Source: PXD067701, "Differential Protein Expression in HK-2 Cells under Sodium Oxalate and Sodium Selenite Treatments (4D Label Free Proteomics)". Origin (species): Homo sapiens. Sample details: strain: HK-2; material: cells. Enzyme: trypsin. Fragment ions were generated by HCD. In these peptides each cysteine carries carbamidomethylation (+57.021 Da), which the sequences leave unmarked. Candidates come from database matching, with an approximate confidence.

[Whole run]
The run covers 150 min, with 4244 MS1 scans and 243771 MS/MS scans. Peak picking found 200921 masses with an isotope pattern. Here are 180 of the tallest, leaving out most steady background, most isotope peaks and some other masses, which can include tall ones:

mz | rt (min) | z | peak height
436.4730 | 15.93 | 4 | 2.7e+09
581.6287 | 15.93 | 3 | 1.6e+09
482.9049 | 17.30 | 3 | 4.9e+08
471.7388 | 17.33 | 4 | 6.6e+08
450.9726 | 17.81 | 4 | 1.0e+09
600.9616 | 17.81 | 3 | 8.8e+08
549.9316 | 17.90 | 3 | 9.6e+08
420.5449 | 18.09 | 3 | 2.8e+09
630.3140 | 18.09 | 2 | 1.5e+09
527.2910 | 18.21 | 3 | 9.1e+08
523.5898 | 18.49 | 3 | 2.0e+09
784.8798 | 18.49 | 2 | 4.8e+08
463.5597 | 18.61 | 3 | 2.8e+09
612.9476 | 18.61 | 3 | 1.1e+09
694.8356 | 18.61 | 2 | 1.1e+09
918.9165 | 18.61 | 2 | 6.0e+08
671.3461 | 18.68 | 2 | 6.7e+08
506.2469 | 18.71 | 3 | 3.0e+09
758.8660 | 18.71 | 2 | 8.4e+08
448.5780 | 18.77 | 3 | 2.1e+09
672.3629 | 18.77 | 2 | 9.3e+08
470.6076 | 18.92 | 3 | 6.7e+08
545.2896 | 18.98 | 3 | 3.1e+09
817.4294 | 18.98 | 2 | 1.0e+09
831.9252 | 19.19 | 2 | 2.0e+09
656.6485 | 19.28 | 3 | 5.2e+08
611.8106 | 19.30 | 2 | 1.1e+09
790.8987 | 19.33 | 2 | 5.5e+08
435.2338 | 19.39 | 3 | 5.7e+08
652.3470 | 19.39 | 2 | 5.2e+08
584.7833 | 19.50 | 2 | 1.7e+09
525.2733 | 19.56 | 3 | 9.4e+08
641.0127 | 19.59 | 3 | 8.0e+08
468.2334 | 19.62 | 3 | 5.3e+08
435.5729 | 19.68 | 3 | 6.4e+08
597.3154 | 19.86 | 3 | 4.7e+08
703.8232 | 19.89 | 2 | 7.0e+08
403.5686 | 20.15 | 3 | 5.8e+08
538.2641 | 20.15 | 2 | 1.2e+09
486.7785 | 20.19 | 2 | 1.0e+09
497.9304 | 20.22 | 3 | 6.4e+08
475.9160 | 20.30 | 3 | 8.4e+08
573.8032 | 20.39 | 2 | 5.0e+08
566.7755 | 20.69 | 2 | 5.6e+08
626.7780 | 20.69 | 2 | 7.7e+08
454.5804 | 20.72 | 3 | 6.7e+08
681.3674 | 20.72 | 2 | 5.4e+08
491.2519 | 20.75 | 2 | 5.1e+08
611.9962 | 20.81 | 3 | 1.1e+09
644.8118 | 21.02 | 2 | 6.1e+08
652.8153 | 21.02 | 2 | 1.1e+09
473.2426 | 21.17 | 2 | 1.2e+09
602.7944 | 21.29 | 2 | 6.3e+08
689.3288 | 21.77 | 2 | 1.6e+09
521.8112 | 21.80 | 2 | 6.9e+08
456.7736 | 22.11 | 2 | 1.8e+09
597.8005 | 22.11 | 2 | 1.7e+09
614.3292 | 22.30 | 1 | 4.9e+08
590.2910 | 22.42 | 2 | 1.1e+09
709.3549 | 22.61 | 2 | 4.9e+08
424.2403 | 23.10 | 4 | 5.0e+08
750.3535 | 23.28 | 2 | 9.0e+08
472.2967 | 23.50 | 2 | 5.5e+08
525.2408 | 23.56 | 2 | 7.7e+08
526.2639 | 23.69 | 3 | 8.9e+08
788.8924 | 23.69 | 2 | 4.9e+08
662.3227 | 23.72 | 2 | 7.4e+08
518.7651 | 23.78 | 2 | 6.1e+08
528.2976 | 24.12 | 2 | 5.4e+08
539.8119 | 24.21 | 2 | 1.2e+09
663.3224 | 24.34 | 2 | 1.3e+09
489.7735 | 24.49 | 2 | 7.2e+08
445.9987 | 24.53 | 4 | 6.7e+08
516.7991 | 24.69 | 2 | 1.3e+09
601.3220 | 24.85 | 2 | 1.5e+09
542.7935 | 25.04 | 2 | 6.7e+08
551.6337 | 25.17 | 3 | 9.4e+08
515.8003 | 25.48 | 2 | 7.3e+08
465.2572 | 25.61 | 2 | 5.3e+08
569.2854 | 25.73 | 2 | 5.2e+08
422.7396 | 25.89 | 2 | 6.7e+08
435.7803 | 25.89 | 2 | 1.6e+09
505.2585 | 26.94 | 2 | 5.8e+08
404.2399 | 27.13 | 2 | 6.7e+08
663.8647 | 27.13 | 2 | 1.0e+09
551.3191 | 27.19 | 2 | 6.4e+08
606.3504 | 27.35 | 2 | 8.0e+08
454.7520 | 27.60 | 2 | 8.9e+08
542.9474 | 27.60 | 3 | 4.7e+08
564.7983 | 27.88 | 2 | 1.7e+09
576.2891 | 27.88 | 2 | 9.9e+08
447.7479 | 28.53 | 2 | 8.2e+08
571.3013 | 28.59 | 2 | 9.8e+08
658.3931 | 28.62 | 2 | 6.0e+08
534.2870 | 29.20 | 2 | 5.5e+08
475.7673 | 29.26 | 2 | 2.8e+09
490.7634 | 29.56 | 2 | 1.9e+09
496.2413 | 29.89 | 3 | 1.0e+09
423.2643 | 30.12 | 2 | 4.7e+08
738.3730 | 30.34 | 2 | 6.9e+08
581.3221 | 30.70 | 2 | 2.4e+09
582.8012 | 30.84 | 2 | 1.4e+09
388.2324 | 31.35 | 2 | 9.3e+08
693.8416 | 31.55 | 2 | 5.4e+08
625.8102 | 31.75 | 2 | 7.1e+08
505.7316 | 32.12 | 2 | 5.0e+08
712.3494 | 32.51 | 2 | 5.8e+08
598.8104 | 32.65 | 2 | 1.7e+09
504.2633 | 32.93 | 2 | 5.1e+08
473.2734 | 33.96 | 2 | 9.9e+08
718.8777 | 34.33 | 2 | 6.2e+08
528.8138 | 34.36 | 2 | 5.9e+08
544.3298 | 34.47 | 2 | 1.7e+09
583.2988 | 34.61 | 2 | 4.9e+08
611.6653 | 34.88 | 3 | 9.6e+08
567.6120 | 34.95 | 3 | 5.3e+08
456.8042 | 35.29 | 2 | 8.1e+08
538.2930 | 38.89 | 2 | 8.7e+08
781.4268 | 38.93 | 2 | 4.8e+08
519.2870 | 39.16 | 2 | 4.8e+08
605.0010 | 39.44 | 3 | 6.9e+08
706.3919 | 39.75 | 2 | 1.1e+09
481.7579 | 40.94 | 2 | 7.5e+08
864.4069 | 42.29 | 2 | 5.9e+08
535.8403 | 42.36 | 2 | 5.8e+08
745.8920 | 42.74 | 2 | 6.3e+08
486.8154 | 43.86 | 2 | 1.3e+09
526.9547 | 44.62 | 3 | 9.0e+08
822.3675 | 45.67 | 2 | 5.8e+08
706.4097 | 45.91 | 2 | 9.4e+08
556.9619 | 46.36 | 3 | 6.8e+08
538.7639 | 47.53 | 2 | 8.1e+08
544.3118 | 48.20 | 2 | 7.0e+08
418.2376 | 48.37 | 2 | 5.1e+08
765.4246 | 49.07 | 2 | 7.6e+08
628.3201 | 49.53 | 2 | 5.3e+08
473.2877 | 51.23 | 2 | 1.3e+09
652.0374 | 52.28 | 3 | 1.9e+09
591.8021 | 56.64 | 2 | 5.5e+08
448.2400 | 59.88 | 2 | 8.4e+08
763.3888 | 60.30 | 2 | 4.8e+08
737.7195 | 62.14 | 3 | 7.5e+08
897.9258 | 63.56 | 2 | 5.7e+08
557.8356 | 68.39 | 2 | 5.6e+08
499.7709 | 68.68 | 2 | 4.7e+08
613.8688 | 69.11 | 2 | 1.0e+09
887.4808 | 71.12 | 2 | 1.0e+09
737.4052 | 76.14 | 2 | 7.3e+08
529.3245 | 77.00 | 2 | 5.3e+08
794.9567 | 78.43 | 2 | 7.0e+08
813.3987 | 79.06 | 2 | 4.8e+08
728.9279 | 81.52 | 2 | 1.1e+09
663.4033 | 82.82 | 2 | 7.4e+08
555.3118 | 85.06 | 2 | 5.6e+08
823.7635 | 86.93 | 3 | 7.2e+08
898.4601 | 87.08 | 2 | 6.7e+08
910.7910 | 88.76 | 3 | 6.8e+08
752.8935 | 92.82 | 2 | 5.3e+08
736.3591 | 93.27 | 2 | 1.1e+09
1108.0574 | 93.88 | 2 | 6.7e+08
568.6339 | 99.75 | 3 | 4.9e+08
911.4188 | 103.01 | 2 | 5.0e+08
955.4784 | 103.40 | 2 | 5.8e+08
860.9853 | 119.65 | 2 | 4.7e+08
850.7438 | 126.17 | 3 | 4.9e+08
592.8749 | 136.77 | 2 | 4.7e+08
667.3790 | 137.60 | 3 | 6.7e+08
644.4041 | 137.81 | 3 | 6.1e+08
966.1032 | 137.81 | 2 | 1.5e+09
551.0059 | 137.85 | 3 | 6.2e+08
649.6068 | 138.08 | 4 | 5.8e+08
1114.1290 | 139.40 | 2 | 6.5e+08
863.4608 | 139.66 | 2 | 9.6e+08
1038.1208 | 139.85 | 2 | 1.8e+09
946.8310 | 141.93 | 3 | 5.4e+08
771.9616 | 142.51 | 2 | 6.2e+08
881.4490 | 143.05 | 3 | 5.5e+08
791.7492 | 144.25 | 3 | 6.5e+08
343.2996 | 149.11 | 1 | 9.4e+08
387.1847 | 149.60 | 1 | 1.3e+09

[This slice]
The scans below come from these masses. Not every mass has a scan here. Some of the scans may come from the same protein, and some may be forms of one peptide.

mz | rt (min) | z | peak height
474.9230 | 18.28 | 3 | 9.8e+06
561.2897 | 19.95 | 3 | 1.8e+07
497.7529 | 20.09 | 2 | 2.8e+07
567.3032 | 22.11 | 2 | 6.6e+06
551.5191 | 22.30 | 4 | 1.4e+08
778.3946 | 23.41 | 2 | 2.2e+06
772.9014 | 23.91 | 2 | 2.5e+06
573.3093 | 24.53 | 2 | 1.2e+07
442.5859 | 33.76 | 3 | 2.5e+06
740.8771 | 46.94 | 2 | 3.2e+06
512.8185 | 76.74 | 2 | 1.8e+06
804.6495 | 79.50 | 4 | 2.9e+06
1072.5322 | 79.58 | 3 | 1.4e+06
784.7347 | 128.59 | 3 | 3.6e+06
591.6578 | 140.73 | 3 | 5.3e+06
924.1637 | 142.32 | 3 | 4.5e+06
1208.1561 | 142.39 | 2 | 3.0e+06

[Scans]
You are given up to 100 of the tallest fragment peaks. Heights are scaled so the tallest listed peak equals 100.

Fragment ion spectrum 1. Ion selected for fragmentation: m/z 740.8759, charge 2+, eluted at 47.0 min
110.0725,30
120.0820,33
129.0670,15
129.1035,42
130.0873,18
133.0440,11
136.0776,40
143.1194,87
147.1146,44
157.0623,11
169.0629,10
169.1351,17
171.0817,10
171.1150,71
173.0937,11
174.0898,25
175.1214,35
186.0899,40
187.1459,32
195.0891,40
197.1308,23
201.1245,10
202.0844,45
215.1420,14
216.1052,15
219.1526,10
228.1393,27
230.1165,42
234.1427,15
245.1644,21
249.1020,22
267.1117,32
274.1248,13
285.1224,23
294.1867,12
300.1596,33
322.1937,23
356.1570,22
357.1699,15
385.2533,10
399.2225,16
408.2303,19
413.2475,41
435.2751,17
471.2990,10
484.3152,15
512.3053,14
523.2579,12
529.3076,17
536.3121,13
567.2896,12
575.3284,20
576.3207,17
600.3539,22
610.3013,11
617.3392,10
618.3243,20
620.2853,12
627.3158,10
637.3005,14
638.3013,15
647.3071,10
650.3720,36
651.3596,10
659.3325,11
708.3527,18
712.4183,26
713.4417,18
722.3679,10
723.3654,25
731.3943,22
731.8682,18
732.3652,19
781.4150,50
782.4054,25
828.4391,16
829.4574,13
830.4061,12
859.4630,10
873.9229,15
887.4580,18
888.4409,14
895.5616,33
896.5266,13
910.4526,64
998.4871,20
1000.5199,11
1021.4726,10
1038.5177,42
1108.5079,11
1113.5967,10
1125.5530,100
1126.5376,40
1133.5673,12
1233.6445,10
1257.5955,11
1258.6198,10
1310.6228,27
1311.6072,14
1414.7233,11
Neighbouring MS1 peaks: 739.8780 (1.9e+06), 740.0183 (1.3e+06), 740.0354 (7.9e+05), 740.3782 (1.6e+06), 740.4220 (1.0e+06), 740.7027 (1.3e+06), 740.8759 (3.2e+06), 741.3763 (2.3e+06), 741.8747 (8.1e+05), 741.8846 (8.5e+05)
Identified fragments: 120.08 is imm F; 143.12 is a2+; 171.12 is b2+; 175.12 is y1+; 228.14 is b3+; 322.19 is y2+; 435.28 is y3+; 627.32 is y10++; 647.31 is y11-NH3++; 650.37 is y5+; 731.87 is p-H2O++; 732.37 is p-NH3++; 781.42 is y6+; 910.45 is y7+; 1038.52 is y8+; 1108.51 is y9-NH3+; 1125.55 is y9+; 1310.62 is y11+
Peptide: GIGQSQEMNTLFR
Probability: 99%

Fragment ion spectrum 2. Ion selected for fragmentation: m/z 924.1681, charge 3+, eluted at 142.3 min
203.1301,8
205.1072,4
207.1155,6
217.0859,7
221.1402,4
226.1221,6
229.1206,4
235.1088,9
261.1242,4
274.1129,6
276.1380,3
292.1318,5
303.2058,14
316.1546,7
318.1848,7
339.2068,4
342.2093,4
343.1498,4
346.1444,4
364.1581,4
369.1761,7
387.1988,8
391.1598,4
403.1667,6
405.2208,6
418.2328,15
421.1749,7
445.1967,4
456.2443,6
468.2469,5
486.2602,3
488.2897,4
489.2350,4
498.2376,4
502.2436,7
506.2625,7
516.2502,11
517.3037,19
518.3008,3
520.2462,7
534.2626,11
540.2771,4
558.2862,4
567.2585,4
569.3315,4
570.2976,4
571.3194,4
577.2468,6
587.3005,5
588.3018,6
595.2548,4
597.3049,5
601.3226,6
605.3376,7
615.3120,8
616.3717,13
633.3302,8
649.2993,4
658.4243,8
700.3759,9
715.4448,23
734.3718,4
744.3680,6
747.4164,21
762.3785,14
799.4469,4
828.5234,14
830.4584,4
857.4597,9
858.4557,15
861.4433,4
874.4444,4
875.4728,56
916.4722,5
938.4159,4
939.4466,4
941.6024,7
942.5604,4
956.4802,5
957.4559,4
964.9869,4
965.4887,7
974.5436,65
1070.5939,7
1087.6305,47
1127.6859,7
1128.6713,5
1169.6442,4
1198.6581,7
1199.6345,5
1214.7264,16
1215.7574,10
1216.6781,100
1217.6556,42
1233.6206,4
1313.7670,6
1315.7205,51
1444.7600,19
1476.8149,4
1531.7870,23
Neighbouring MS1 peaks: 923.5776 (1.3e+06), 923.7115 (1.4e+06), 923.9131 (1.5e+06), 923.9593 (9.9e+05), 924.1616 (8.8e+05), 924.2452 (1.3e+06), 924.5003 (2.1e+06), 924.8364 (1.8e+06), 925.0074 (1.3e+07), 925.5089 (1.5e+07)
Identified fragments: 207.12 is a2+; 235.11 is b2+; 391.16 is b4-H2O+; 567.26 is a5+; 577.25 is b5-H2O+; 595.25 is b5+; 658.42 is y6+; 715.44 is y7+; 828.52 is y8+; 938.42 is b8-H2O+; 941.60 is y9+; 1127.69 is y11+; 1214.73 is y12+; 1313.77 is y13+; 1476.81 is y14+
Peptide: AYSSWPTYPQLYVSGELIGGLDIIK
Probability: 90%

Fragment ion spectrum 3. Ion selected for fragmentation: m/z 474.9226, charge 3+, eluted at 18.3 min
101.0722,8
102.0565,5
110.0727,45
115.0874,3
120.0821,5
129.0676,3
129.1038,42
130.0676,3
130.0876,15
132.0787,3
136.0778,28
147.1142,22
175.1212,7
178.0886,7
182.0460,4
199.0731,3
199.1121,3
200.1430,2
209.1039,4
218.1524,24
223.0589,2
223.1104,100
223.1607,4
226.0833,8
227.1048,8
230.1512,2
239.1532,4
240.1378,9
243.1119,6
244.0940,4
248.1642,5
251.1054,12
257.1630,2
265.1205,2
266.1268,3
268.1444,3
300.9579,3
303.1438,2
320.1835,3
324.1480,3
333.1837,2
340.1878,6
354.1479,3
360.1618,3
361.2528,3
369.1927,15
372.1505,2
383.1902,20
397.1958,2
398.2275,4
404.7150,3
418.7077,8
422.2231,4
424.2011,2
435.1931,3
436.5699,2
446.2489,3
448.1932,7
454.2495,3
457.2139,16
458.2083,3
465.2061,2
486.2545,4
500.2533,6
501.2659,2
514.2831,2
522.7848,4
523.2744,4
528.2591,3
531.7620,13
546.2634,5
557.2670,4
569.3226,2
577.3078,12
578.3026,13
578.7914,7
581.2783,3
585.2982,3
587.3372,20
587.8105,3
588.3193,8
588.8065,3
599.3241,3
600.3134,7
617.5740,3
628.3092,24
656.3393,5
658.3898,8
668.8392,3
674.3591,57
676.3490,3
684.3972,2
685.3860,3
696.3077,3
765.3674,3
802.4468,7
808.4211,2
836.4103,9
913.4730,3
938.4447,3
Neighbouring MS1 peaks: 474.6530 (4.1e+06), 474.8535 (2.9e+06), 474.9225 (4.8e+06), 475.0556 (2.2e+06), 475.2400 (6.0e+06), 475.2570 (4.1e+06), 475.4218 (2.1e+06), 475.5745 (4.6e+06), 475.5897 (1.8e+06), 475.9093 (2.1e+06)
Identified fragments: 102.06 is imm E; 110.07 is imm H; 129.10 is y1-H2O+; 130.09 is y1-NH3+; 147.11 is y1+; 230.15 is y2-H2O+; 244.09 is DGA internal; 248.16 is y2+; 266.13 is GAH internal; 340.19 is PEL internal; 361.25 is y3+; 383.19 is b7++; 398.23 is y7++; 418.71 is b8++; 500.25 is b4+; 531.76 is b10++; 557.27 is b5+; 569.32 is y5-H2O+; 587.34 is y5+; 600.31 is a6+; 628.31 is b6+; 658.39 is y6+; 765.37 is b7+; 836.41 is b8+
Peptide: DRLDGAHAPELTK
Probability: 99%

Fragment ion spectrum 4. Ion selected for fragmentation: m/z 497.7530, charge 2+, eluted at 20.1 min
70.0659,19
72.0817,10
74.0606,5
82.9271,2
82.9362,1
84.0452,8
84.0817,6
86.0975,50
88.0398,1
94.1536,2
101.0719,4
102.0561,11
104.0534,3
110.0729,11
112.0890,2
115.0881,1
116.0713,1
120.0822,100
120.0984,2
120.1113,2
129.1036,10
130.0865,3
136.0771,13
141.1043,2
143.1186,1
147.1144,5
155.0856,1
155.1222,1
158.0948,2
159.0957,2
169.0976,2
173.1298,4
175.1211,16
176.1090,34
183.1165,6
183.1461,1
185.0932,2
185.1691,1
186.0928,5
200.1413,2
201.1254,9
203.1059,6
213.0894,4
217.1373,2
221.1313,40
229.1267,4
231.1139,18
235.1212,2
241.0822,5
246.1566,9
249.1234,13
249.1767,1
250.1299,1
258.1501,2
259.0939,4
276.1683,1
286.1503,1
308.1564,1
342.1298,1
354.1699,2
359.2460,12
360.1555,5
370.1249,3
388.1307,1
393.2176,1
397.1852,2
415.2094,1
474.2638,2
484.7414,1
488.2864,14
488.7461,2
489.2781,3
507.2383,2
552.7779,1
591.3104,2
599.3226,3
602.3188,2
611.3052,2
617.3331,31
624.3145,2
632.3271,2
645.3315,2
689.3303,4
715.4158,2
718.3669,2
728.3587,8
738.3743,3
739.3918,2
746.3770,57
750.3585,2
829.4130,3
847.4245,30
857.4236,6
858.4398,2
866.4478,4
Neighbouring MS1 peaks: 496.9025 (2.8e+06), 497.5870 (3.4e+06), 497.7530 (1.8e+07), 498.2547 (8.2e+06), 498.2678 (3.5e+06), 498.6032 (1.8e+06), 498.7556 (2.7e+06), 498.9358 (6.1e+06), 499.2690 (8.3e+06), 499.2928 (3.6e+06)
Identified fragments: 74.06 is imm T; 84.05 is imm E-H2O; 86.10 is imm L/I; 102.06 is imm E; 112.09 is imm R-NH3; 120.08 is imm F; 158.09 is y1-NH3+; 175.12 is y1+; 221.13 is a2+; 231.11 is b2-H2O+; 246.16 is y2+; 249.12 is b2+; 259.09 is EE internal; 359.25 is y3+; 360.16 is b3-H2O+; 415.21 is y7-H2O++; 488.29 is y4+; 488.75 is p-H2O++; 599.32 is y5-H2O+; 617.33 is y5+; 728.36 is y6-H2O+; 746.38 is y6+; 829.41 is y7-H2O+; 847.42 is y7+
Peptide: FTEEELAR
Probability: 99%

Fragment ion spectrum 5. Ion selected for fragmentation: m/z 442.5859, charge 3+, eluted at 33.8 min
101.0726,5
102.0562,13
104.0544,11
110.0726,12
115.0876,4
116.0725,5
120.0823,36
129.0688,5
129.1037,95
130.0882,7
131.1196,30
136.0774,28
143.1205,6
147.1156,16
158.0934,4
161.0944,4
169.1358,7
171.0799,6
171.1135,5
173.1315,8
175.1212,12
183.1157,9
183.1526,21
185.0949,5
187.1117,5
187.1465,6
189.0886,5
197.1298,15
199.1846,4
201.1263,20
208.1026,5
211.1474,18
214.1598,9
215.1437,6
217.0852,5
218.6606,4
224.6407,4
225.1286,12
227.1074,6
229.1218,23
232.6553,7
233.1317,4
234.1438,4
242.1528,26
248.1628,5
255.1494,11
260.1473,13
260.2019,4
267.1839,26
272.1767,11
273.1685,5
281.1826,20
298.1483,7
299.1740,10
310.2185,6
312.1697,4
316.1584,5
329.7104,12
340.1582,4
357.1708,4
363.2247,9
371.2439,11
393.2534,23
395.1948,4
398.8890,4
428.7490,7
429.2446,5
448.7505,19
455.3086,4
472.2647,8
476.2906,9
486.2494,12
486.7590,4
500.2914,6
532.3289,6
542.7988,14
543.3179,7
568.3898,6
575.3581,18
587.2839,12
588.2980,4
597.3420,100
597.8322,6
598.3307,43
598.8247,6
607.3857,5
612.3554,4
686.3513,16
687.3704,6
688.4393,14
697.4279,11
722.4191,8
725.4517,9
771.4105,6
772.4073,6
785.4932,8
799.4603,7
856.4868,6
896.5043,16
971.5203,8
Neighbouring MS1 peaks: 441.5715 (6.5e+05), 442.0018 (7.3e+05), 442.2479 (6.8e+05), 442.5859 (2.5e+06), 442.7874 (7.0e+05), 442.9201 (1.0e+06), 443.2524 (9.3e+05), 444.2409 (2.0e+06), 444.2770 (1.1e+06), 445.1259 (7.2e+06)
Identified fragments: 101.07 is imm Q; 102.06 is imm E; 104.05 is imm M; 158.09 is y1-NH3+; 175.12 is y1+; 214.16 is a2+; 225.13 is b2-NH3+; 242.15 is b2+; 255.15 is y2-NH3+; 272.18 is y2+; 299.17 is y5++; 363.22 is y6++; 371.24 is y3+; 428.75 is y7++; 486.25 is y8++; 500.29 is y4+; 542.80 is y9++; 597.34 is y5+; 597.83 is y10-H2O++; 725.45 is y6+; 856.49 is y7+; 971.52 is y8+
Peptide: LQIDMKPEVPR
Probability: 99%

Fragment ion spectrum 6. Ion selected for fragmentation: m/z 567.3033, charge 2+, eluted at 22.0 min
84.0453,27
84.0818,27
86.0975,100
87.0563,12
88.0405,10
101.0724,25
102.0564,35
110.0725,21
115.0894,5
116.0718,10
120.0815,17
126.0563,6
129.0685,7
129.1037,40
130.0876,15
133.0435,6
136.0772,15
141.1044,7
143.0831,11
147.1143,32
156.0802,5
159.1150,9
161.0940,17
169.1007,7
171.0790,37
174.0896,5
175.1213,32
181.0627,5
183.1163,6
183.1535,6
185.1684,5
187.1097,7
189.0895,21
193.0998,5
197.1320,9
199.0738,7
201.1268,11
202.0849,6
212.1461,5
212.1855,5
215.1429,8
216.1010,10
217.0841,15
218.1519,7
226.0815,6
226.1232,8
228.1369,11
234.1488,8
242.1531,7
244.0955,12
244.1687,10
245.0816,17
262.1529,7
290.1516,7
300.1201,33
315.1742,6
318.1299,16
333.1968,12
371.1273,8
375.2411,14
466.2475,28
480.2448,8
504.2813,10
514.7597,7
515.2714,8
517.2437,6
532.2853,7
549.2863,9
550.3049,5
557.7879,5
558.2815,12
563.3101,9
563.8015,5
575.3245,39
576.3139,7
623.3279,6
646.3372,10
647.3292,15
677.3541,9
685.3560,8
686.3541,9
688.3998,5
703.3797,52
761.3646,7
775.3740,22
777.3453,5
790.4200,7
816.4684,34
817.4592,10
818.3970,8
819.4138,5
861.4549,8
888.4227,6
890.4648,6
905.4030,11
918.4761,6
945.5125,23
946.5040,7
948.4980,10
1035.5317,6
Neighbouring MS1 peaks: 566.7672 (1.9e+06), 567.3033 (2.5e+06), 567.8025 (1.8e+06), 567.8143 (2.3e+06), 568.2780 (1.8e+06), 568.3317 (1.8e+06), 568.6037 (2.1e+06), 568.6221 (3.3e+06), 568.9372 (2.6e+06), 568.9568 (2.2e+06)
Identified fragments: 84.05 is imm E-H2O; 86.10 is imm L/I; 101.07 is imm Q; 102.06 is imm E; 161.09 is a2+; 171.08 is b2-H2O+; 175.12 is y1+; 189.09 is b2+; 262.15 is y2+; 300.12 is b3-H2O+; 318.13 is b3+; 375.24 is y3+; 504.28 is y4+; 515.27 is y9-NH3++; 575.32 is y5+; 686.35 is y6-NH3+; 703.38 is y6+; 816.47 is y7+; 945.51 is y8+
Peptide: STELQAELSR
Probability: 99%

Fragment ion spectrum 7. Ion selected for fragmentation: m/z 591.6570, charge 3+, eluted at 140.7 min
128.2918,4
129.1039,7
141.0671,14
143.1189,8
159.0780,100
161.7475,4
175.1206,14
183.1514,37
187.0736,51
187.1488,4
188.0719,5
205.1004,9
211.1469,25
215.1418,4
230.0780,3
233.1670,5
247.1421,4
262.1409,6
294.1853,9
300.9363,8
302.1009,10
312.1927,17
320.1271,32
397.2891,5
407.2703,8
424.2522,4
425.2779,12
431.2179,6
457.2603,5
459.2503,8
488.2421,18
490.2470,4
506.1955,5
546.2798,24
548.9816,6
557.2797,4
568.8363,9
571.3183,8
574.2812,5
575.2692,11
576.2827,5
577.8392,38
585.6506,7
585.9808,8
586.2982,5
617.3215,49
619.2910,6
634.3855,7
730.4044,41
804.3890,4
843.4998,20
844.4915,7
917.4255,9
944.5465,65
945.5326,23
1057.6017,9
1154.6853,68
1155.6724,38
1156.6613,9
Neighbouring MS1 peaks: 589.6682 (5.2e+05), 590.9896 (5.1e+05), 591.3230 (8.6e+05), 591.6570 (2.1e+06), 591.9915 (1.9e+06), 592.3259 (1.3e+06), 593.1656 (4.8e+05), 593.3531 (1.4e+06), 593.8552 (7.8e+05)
Identified fragments: 159.08 is a2+; 175.12 is y1+; 183.15 is LP-CO internal; 187.07 is b2+; 205.10 is GF internal; 211.15 is LP internal; 215.14 is IT internal; 294.19 is PIT-H2O internal; 302.10 is b3+; 312.19 is PIT internal; 320.13 is DGF internal; 425.28 is LPIT internal; 459.25 is y3+; 506.20 is b5+; 546.28 is y4+; 568.84 is y10-H2O++; 577.84 is y10++; 585.65 is p-H2O+++; 585.98 is p-NH3+++; 617.32 is y5+; 634.39 is y11++; 730.40 is y6+; 843.50 is y7+; 944.55 is y8+; 1057.60 is y9+; 1154.69 is y10+
Peptide: DADGFLPITLIASFHR
Probability: 99%

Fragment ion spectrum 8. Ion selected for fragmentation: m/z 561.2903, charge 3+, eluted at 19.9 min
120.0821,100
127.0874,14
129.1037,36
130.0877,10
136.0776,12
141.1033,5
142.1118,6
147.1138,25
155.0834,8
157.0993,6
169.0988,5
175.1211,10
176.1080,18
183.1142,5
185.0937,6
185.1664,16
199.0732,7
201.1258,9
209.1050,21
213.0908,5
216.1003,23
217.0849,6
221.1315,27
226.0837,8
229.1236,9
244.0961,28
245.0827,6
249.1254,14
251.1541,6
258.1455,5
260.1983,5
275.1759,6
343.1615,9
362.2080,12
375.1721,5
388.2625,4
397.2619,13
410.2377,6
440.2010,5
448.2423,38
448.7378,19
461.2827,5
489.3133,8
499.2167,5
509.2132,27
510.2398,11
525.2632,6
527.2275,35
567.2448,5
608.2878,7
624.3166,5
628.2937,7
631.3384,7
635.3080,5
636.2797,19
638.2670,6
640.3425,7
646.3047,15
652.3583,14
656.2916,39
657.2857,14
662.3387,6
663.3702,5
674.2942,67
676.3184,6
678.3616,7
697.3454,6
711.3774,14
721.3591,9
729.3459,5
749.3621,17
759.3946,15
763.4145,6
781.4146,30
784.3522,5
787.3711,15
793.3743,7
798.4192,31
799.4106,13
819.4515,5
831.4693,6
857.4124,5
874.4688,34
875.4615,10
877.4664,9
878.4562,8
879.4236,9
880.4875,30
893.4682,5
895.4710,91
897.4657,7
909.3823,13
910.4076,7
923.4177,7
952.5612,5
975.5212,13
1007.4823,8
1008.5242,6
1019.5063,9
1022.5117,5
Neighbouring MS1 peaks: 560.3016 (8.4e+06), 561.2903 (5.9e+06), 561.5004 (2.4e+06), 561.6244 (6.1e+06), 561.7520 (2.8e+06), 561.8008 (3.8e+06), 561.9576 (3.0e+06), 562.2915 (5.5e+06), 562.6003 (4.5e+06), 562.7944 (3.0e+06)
Identified fragments: 120.08 is imm F; 129.10 is y1-H2O+; 130.09 is y1-NH3+; 147.11 is y1+; 209.11 is b2+; 260.20 is y2+; 397.26 is y3+; 448.24 is y8++; 499.22 is PSANE internal; 509.21 is b6-H2O+; 527.23 is b6+; 636.28 is PSANEH internal; 640.34 is y5+; 656.29 is b7-H2O+; 674.29 is b7+; 711.38 is y6+; 787.37 is b8+; 798.42 is y7+; 877.47 is y8-H2O+; 878.46 is y8-NH3+; 895.47 is y8+
Peptide: HASSGSFLPSANEHLK
Probability: 99%

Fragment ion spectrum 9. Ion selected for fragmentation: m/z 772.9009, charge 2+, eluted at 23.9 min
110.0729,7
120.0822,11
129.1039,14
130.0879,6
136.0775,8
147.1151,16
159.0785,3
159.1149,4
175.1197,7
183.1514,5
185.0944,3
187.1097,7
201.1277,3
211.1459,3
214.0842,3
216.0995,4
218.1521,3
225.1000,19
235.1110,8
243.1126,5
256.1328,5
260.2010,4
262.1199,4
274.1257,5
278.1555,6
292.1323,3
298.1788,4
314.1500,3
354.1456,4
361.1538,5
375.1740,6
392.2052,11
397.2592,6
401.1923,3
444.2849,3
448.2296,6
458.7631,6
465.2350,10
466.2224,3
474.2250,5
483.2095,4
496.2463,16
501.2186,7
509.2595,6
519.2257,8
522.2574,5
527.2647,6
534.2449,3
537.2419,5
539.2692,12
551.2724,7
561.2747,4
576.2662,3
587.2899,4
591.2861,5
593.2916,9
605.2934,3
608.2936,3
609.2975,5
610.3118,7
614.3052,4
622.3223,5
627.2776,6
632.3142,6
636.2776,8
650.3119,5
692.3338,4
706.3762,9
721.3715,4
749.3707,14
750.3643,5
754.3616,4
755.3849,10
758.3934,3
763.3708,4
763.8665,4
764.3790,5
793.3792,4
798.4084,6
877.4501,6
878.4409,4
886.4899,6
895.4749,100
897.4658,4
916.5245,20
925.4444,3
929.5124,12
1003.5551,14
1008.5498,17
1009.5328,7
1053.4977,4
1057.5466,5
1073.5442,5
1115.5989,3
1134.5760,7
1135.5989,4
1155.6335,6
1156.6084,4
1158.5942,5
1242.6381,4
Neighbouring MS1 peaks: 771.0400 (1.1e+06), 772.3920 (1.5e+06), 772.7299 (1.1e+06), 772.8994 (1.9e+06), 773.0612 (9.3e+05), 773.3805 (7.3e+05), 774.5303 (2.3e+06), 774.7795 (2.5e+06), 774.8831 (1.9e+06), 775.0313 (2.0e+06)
Compared with scan 8, this peptide measures about 137.06 Da lighter. The peaks in common include scan 8's y1+, y2+, y3+, y7+ and y8+. Shifted by that mass: that scan's b7+ to 537.24 (b6+ here), b8+ to 650.31 (b7+ here).
Identified fragments: 110.07 is imm H; 120.08 is imm F; 129.10 is y1-H2O+; 130.09 is y1-NH3+; 147.12 is y1+; 159.08 is b2+; 256.13 is PSA internal; 260.20 is y2+; 292.13 is GSF internal; 298.18 is LPS internal; 397.26 is y3+; 448.23 is y8++; 519.23 is b6-H2O+; 537.24 is b6+; 622.32 is y5-H2O+; 632.31 is b7-H2O+; 636.28 is PSANEH internal; 650.31 is b7+; 764.38 is p-NH3++; 798.41 is y7+; 877.45 is y8-H2O+; 878.44 is y8-NH3+; 895.47 is y8+; 1008.55 is y9+; 1155.63 is y10+; 1242.64 is y11+
Peptide: ASSGSFLPSANEHLK
Probability: 99%

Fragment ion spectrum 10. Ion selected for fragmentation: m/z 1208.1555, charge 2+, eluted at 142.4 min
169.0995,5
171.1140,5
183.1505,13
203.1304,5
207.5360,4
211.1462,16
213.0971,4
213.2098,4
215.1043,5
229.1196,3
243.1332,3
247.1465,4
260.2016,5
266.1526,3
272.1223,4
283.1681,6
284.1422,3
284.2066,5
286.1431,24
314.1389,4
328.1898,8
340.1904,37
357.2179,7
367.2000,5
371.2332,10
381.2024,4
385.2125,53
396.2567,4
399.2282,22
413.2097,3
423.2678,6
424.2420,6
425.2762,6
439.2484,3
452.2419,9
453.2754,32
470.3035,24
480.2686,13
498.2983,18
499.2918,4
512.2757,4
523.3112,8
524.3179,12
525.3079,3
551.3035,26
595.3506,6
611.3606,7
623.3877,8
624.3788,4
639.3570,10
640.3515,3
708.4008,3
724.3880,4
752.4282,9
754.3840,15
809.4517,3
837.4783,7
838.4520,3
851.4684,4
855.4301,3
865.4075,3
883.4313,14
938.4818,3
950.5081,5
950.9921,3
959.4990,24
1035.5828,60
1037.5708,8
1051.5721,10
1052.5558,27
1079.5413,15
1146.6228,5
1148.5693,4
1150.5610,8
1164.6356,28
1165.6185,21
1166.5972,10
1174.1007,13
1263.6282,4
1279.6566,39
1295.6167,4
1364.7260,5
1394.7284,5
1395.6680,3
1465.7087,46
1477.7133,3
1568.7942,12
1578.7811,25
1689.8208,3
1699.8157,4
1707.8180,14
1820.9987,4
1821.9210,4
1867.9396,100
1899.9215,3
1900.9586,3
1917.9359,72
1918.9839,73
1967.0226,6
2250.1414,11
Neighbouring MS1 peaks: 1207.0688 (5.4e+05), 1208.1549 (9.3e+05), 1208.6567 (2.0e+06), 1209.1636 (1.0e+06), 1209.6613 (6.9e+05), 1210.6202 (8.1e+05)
Identified fragments: 215.10 is b2+; 260.20 is y2+; 286.14 is DLG internal; 314.14 is EPS internal; 328.19 is b3+; 340.19 is PLE internal; 357.22 is a4+; 367.20 is b4-H2O+; 385.21 is b4+; 399.23 is DLGI internal; 413.21 is EPSV internal; 423.27 is y3+; 453.28 is IPLE internal; 470.30 is a5+; 498.30 is b5+; 512.28 is PSVEV internal; 524.32 is y4+; 595.35 is b6+; 623.39 is y5+; 639.36 is PLELW internal; 752.43 is y6+; 754.38 is PLELWD internal; 837.48 is b8+; 950.51 is y16-H2O++; 950.99 is y16-NH3++; 959.50 is y16++; 1035.58 is y9+; 1146.62 is y10-H2O+; 1164.64 is y10+; 1279.66 is y11+; 1465.71 is y12+; 1578.78 is y13+; 1689.82 is y14-H2O+; 1707.82 is y14+; 1900.96 is y16-NH3+
Peptide: VDLGIPLELWDEPSVEVTYLK
Probability: 99%

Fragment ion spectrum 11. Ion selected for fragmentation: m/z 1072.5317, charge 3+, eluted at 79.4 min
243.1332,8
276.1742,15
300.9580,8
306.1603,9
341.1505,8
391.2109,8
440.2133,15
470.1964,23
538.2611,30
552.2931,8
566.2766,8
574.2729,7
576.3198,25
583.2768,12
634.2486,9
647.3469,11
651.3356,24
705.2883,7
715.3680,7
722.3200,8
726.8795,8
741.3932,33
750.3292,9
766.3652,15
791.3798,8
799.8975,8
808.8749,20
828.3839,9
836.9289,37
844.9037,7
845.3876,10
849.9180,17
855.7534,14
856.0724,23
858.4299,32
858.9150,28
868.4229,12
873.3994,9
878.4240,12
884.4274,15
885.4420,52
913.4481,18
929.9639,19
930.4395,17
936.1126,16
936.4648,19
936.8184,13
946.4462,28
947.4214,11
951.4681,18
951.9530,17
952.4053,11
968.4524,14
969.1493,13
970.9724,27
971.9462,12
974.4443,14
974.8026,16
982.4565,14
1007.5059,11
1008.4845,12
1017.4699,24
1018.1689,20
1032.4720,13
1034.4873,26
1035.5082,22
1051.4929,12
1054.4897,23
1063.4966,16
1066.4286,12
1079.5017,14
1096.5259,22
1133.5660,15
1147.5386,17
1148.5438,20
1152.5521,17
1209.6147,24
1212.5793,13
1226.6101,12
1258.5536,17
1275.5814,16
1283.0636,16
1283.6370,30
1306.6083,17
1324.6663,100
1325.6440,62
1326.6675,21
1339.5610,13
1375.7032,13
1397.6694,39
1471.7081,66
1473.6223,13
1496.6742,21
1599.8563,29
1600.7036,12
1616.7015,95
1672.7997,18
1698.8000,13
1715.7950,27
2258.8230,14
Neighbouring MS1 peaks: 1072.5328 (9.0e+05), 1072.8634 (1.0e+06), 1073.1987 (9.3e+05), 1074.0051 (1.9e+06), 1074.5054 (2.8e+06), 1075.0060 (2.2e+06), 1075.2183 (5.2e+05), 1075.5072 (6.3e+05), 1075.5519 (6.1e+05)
Identified fragments: 440.21 is PNLD internal; 538.26 is y4+; 574.27 is y9++; 651.34 is y5+; 741.39 is b6+; 766.37 is y6+; 808.87 is y13++; 868.42 is b8-NH3+; 885.44 is b8+; 913.45 is y7+; 946.45 is y15++; 970.97 is b17++; 1032.47 is y8-H2O+; 1051.49 is y17-H2O++; 1079.50 is b10-NH3+; 1096.53 is b10+; 1147.54 is y9+; 1148.54 is y9+ 13C; 1209.61 is b11+; 1258.55 is y10-NH3+; 1275.58 is y10+; 1324.67 is b12+; 1471.71 is b13+; 1616.70 is y13+
Peptide: RILNEDGSPNLDFKPEDQPHFDIKDEF
Probability: 99%

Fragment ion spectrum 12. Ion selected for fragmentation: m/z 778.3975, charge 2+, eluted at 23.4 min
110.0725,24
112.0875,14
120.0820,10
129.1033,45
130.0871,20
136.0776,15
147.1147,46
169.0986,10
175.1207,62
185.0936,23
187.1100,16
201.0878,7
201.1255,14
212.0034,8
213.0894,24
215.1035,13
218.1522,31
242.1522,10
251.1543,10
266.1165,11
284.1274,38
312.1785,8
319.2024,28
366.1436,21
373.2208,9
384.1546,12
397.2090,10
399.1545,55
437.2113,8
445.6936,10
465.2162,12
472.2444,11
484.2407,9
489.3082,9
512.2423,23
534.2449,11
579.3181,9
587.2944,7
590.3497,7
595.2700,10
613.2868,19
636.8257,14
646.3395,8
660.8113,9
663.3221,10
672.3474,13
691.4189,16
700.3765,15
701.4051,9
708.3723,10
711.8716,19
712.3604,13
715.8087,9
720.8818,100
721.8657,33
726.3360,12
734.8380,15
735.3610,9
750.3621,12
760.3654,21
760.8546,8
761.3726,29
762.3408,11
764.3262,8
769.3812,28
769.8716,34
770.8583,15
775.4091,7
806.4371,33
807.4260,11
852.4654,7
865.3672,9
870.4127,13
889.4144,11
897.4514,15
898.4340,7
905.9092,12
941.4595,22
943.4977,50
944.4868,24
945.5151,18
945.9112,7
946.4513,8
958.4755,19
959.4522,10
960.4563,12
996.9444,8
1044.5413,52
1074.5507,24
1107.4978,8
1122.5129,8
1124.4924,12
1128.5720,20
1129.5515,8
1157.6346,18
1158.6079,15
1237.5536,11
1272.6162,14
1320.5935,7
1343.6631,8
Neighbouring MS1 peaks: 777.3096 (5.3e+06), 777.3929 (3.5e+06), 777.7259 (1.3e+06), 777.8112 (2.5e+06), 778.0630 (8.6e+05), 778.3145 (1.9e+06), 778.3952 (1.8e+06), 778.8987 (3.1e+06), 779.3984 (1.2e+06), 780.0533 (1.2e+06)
Identified fragments: 110.07 is imm H; 129.10 is y1-H2O+; 130.09 is y1-NH3+; 147.11 is y1+; 169.10 is PA internal; 185.09 is a2+; 201.13 is y2-NH3+; 213.09 is b2+; 218.15 is y2+; 266.12 is b3-H2O+; 284.13 is b3+; 319.20 is y3+; 397.21 is PADL internal; 399.15 is b4+; 472.24 is y9++; 489.31 is y5+; 512.24 is b5+; 534.24 is b10++; 579.32 is y11++; 590.35 is y6+; 595.27 is b6-H2O+; 613.29 is b6+; 636.83 is y12++; 660.81 is b13-H2O++; 672.35 is y13++; 691.42 is y7+; 711.87 is y14-H2O++; 712.36 is y14-NH3++; 720.88 is y14++; 750.36 is b7+; 769.38 is p-H2O++; 769.87 is p-NH3++; 806.44 is y8+; 865.37 is b8+; 943.50 is y9+; 1044.54 is y10+; 1124.49 is b11+; 1157.63 is y11+; 1237.55 is b12+; 1320.59 is b13-H2O+; 1343.66 is y13+
Peptide: DPADLTHDTTGLTAK
Probability: 99%

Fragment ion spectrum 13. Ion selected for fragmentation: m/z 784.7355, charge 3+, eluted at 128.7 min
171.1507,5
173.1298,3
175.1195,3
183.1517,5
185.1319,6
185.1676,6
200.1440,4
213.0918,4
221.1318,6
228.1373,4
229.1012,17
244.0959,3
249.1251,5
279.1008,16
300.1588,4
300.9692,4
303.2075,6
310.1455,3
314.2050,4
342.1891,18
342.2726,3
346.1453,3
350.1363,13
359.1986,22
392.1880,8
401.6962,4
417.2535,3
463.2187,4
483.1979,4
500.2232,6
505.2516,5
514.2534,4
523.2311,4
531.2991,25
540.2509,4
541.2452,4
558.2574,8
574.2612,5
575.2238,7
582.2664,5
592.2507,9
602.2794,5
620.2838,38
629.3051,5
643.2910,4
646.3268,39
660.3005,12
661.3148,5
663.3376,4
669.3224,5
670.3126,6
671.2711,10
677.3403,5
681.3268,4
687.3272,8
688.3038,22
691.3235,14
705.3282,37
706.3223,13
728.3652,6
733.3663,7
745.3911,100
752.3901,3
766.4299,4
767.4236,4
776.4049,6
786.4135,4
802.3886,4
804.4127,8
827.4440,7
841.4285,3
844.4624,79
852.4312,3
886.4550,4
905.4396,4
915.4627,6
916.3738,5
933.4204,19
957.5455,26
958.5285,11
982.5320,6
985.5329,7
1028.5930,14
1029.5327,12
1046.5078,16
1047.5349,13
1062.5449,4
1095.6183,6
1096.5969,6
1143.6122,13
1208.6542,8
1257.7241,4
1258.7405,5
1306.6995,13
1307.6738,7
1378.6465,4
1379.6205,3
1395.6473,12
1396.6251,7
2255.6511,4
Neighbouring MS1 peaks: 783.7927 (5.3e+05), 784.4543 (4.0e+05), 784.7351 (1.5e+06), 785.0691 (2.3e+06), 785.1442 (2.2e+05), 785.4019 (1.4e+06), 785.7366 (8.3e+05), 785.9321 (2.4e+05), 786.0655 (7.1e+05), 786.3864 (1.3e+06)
Identified fragments: 175.12 is y1+; 279.10 is b2+; 392.19 is b3+; 417.25 is y3+; 514.25 is y4-NH3+; 531.30 is y4+; 629.31 is y5-NH3+; 646.33 is y5+; 687.33 is b10++; 728.37 is y6-NH3+; 745.39 is y6+; 804.41 is b12++; 1029.53 is b8-H2O+; 1047.53 is b8+
Peptide: DYIKRQ(+0.98)IEYYFSVDNLER
Probability: 55%
Alternative assignments: DYIKRQIEYYFSVDNLER isolated at M+1, 25%; DYIKR(+0.98)QIEYYFSVDNLER, 5%

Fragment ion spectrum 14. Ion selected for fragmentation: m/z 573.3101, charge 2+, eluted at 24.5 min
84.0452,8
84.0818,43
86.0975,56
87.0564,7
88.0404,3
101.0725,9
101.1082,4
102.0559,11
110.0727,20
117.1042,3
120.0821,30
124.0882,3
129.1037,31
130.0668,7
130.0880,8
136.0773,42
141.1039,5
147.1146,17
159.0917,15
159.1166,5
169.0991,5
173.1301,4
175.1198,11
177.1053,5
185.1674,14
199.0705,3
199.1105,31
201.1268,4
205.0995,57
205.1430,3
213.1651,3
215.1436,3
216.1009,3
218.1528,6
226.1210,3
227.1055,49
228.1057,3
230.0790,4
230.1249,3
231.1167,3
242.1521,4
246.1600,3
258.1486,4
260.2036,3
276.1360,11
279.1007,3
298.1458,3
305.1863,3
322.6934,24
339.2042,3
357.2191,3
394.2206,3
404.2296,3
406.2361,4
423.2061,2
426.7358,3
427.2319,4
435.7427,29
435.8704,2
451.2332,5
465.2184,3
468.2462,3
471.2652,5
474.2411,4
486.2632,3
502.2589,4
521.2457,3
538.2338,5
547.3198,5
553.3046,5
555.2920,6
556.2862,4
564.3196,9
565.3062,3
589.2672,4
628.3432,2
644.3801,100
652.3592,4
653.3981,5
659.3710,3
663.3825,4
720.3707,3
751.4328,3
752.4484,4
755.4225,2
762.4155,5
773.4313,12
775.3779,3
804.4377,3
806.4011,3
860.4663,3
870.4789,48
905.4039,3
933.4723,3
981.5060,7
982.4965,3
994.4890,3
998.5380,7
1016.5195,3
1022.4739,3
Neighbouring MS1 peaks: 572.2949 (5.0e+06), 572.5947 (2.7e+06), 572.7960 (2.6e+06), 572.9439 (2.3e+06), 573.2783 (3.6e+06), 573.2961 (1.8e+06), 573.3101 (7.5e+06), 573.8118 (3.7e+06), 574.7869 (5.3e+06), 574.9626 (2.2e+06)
Identified fragments: 84.05 is imm E-H2O; 86.10 is imm L/I; 102.06 is imm E; 120.08 is imm F; 141.10 is AP-CO internal; 169.10 is AP internal; 175.12 is y1+; 177.11 is a2+; 199.11 is PE-CO internal; 205.10 is b2+; 215.14 is TI internal; 226.12 is GAP internal; 227.11 is PE internal; 246.16 is y2+; 276.14 is b3+; 298.15 is APE internal; 322.69 is y6++; 426.74 is y8-H2O++; 427.23 is y8-NH3++; 435.74 is y8++; 471.27 is y9++; 644.38 is y6+; 773.43 is y7+; 870.48 is y8+; 981.51 is y10-NH3+; 998.54 is y10+
Peptide: FGAPEPSTIAR
Probability: 99%

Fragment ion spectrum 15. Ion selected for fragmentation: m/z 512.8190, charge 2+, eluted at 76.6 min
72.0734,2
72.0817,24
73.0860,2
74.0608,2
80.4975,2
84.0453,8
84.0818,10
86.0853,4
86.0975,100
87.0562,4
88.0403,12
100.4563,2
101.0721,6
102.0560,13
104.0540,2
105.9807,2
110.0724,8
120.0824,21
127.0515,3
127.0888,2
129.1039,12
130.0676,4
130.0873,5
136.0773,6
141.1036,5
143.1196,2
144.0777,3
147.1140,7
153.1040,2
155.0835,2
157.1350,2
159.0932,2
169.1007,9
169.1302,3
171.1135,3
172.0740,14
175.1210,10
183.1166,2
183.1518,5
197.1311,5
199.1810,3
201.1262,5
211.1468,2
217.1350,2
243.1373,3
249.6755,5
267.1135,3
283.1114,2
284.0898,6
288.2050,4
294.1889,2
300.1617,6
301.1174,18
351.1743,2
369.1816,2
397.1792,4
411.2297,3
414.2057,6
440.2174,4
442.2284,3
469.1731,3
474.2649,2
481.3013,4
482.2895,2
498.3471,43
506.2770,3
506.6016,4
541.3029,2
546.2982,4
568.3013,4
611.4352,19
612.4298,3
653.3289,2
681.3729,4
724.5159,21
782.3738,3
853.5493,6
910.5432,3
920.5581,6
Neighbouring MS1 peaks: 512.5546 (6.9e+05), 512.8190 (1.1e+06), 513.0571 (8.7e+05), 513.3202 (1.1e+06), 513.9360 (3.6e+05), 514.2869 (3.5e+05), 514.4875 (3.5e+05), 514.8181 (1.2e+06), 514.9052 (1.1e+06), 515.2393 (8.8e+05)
Identified fragments: 84.05 is imm E-H2O; 86.10 is imm L/I; 87.06 is a1+; 102.06 is imm E; 144.08 is a2+; 172.07 is b2+; 175.12 is y1+; 183.15 is LP-CO internal; 211.15 is LP internal; 243.14 is EL internal; 249.68 is y4++; 283.11 is b3-H2O+; 284.09 is b3-NH3+; 288.21 is y2+; 301.12 is b3+; 397.18 is b4-NH3+; 414.21 is b4+; 498.35 is y4+; 611.44 is y5+; 724.52 is y6+; 853.55 is y7+
Peptide: NGELLPILR
Probability: 99%

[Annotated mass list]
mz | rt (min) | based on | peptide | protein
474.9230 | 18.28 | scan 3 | DRLDGAHAPELTK | GLRX3
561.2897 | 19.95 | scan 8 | HASSGSFLPSANEHLK | GLRX3
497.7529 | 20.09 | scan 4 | FTEEELAR | NENF
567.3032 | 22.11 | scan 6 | STELQAELSR | CNPY4
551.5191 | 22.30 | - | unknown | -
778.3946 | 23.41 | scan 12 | DPADLTHDTTGLTAK | NENF
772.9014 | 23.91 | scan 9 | ASSGSFLPSANEHLK | GLRX3
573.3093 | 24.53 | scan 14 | FGAPEPSTIAR | LARP1
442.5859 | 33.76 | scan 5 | LQIDMKPEVPR | LARP1
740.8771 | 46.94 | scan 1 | GIGQSQEMNTLFR | LARP1 (or a close relative)
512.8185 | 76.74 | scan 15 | NGELLPILR | GLRX3
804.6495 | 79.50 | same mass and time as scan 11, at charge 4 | RILNEDGSPNLDFKPEDQPHFDIKDEF | NENF
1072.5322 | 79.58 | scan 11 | RILNEDGSPNLDFKPEDQPHFDIKDEF | NENF
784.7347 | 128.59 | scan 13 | DYIKRQ(+0.98)IEYYFSVDNLER (modification uncertain) | LARP1
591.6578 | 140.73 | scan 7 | DADGFLPITLIASFHR | LARP1
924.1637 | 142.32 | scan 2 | AYSSWPTYPQLYVSGELIGGLDIIK | GLRX3
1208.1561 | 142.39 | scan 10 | VDLGIPLELWDEPSVEVTYLK | CNPY4

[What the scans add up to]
- Scans 1, 5, 7, 13 and 14: 5 peptides of La-related protein 1 (LARP1, Q6PKG0). These scans cover residues 255-265, 405-422, 431-446, 755-765 and 905-917 of its 1096 residues. 1 of the peptides could also come from a close relative.
- Scans 2, 3, 8, 9 and 15: 5 peptides of Glutaredoxin-3 (GLRX3, O76003). These scans cover residues 98-110, 115-130, 193-217 and 324-332 of its 335 residues.
- Scans 4, 11 and 12: 3 peptides of Neudesin (NENF, Q9UMX5). These scans cover residues 47-54, 106-120 and 146-172 of its 172 residues.
- Scans 6 and 10: 2 peptides of Protein canopy homolog 4 (CNPY4, Q8N129). These scans cover residues 45-54 and 133-153 of its 248 residues.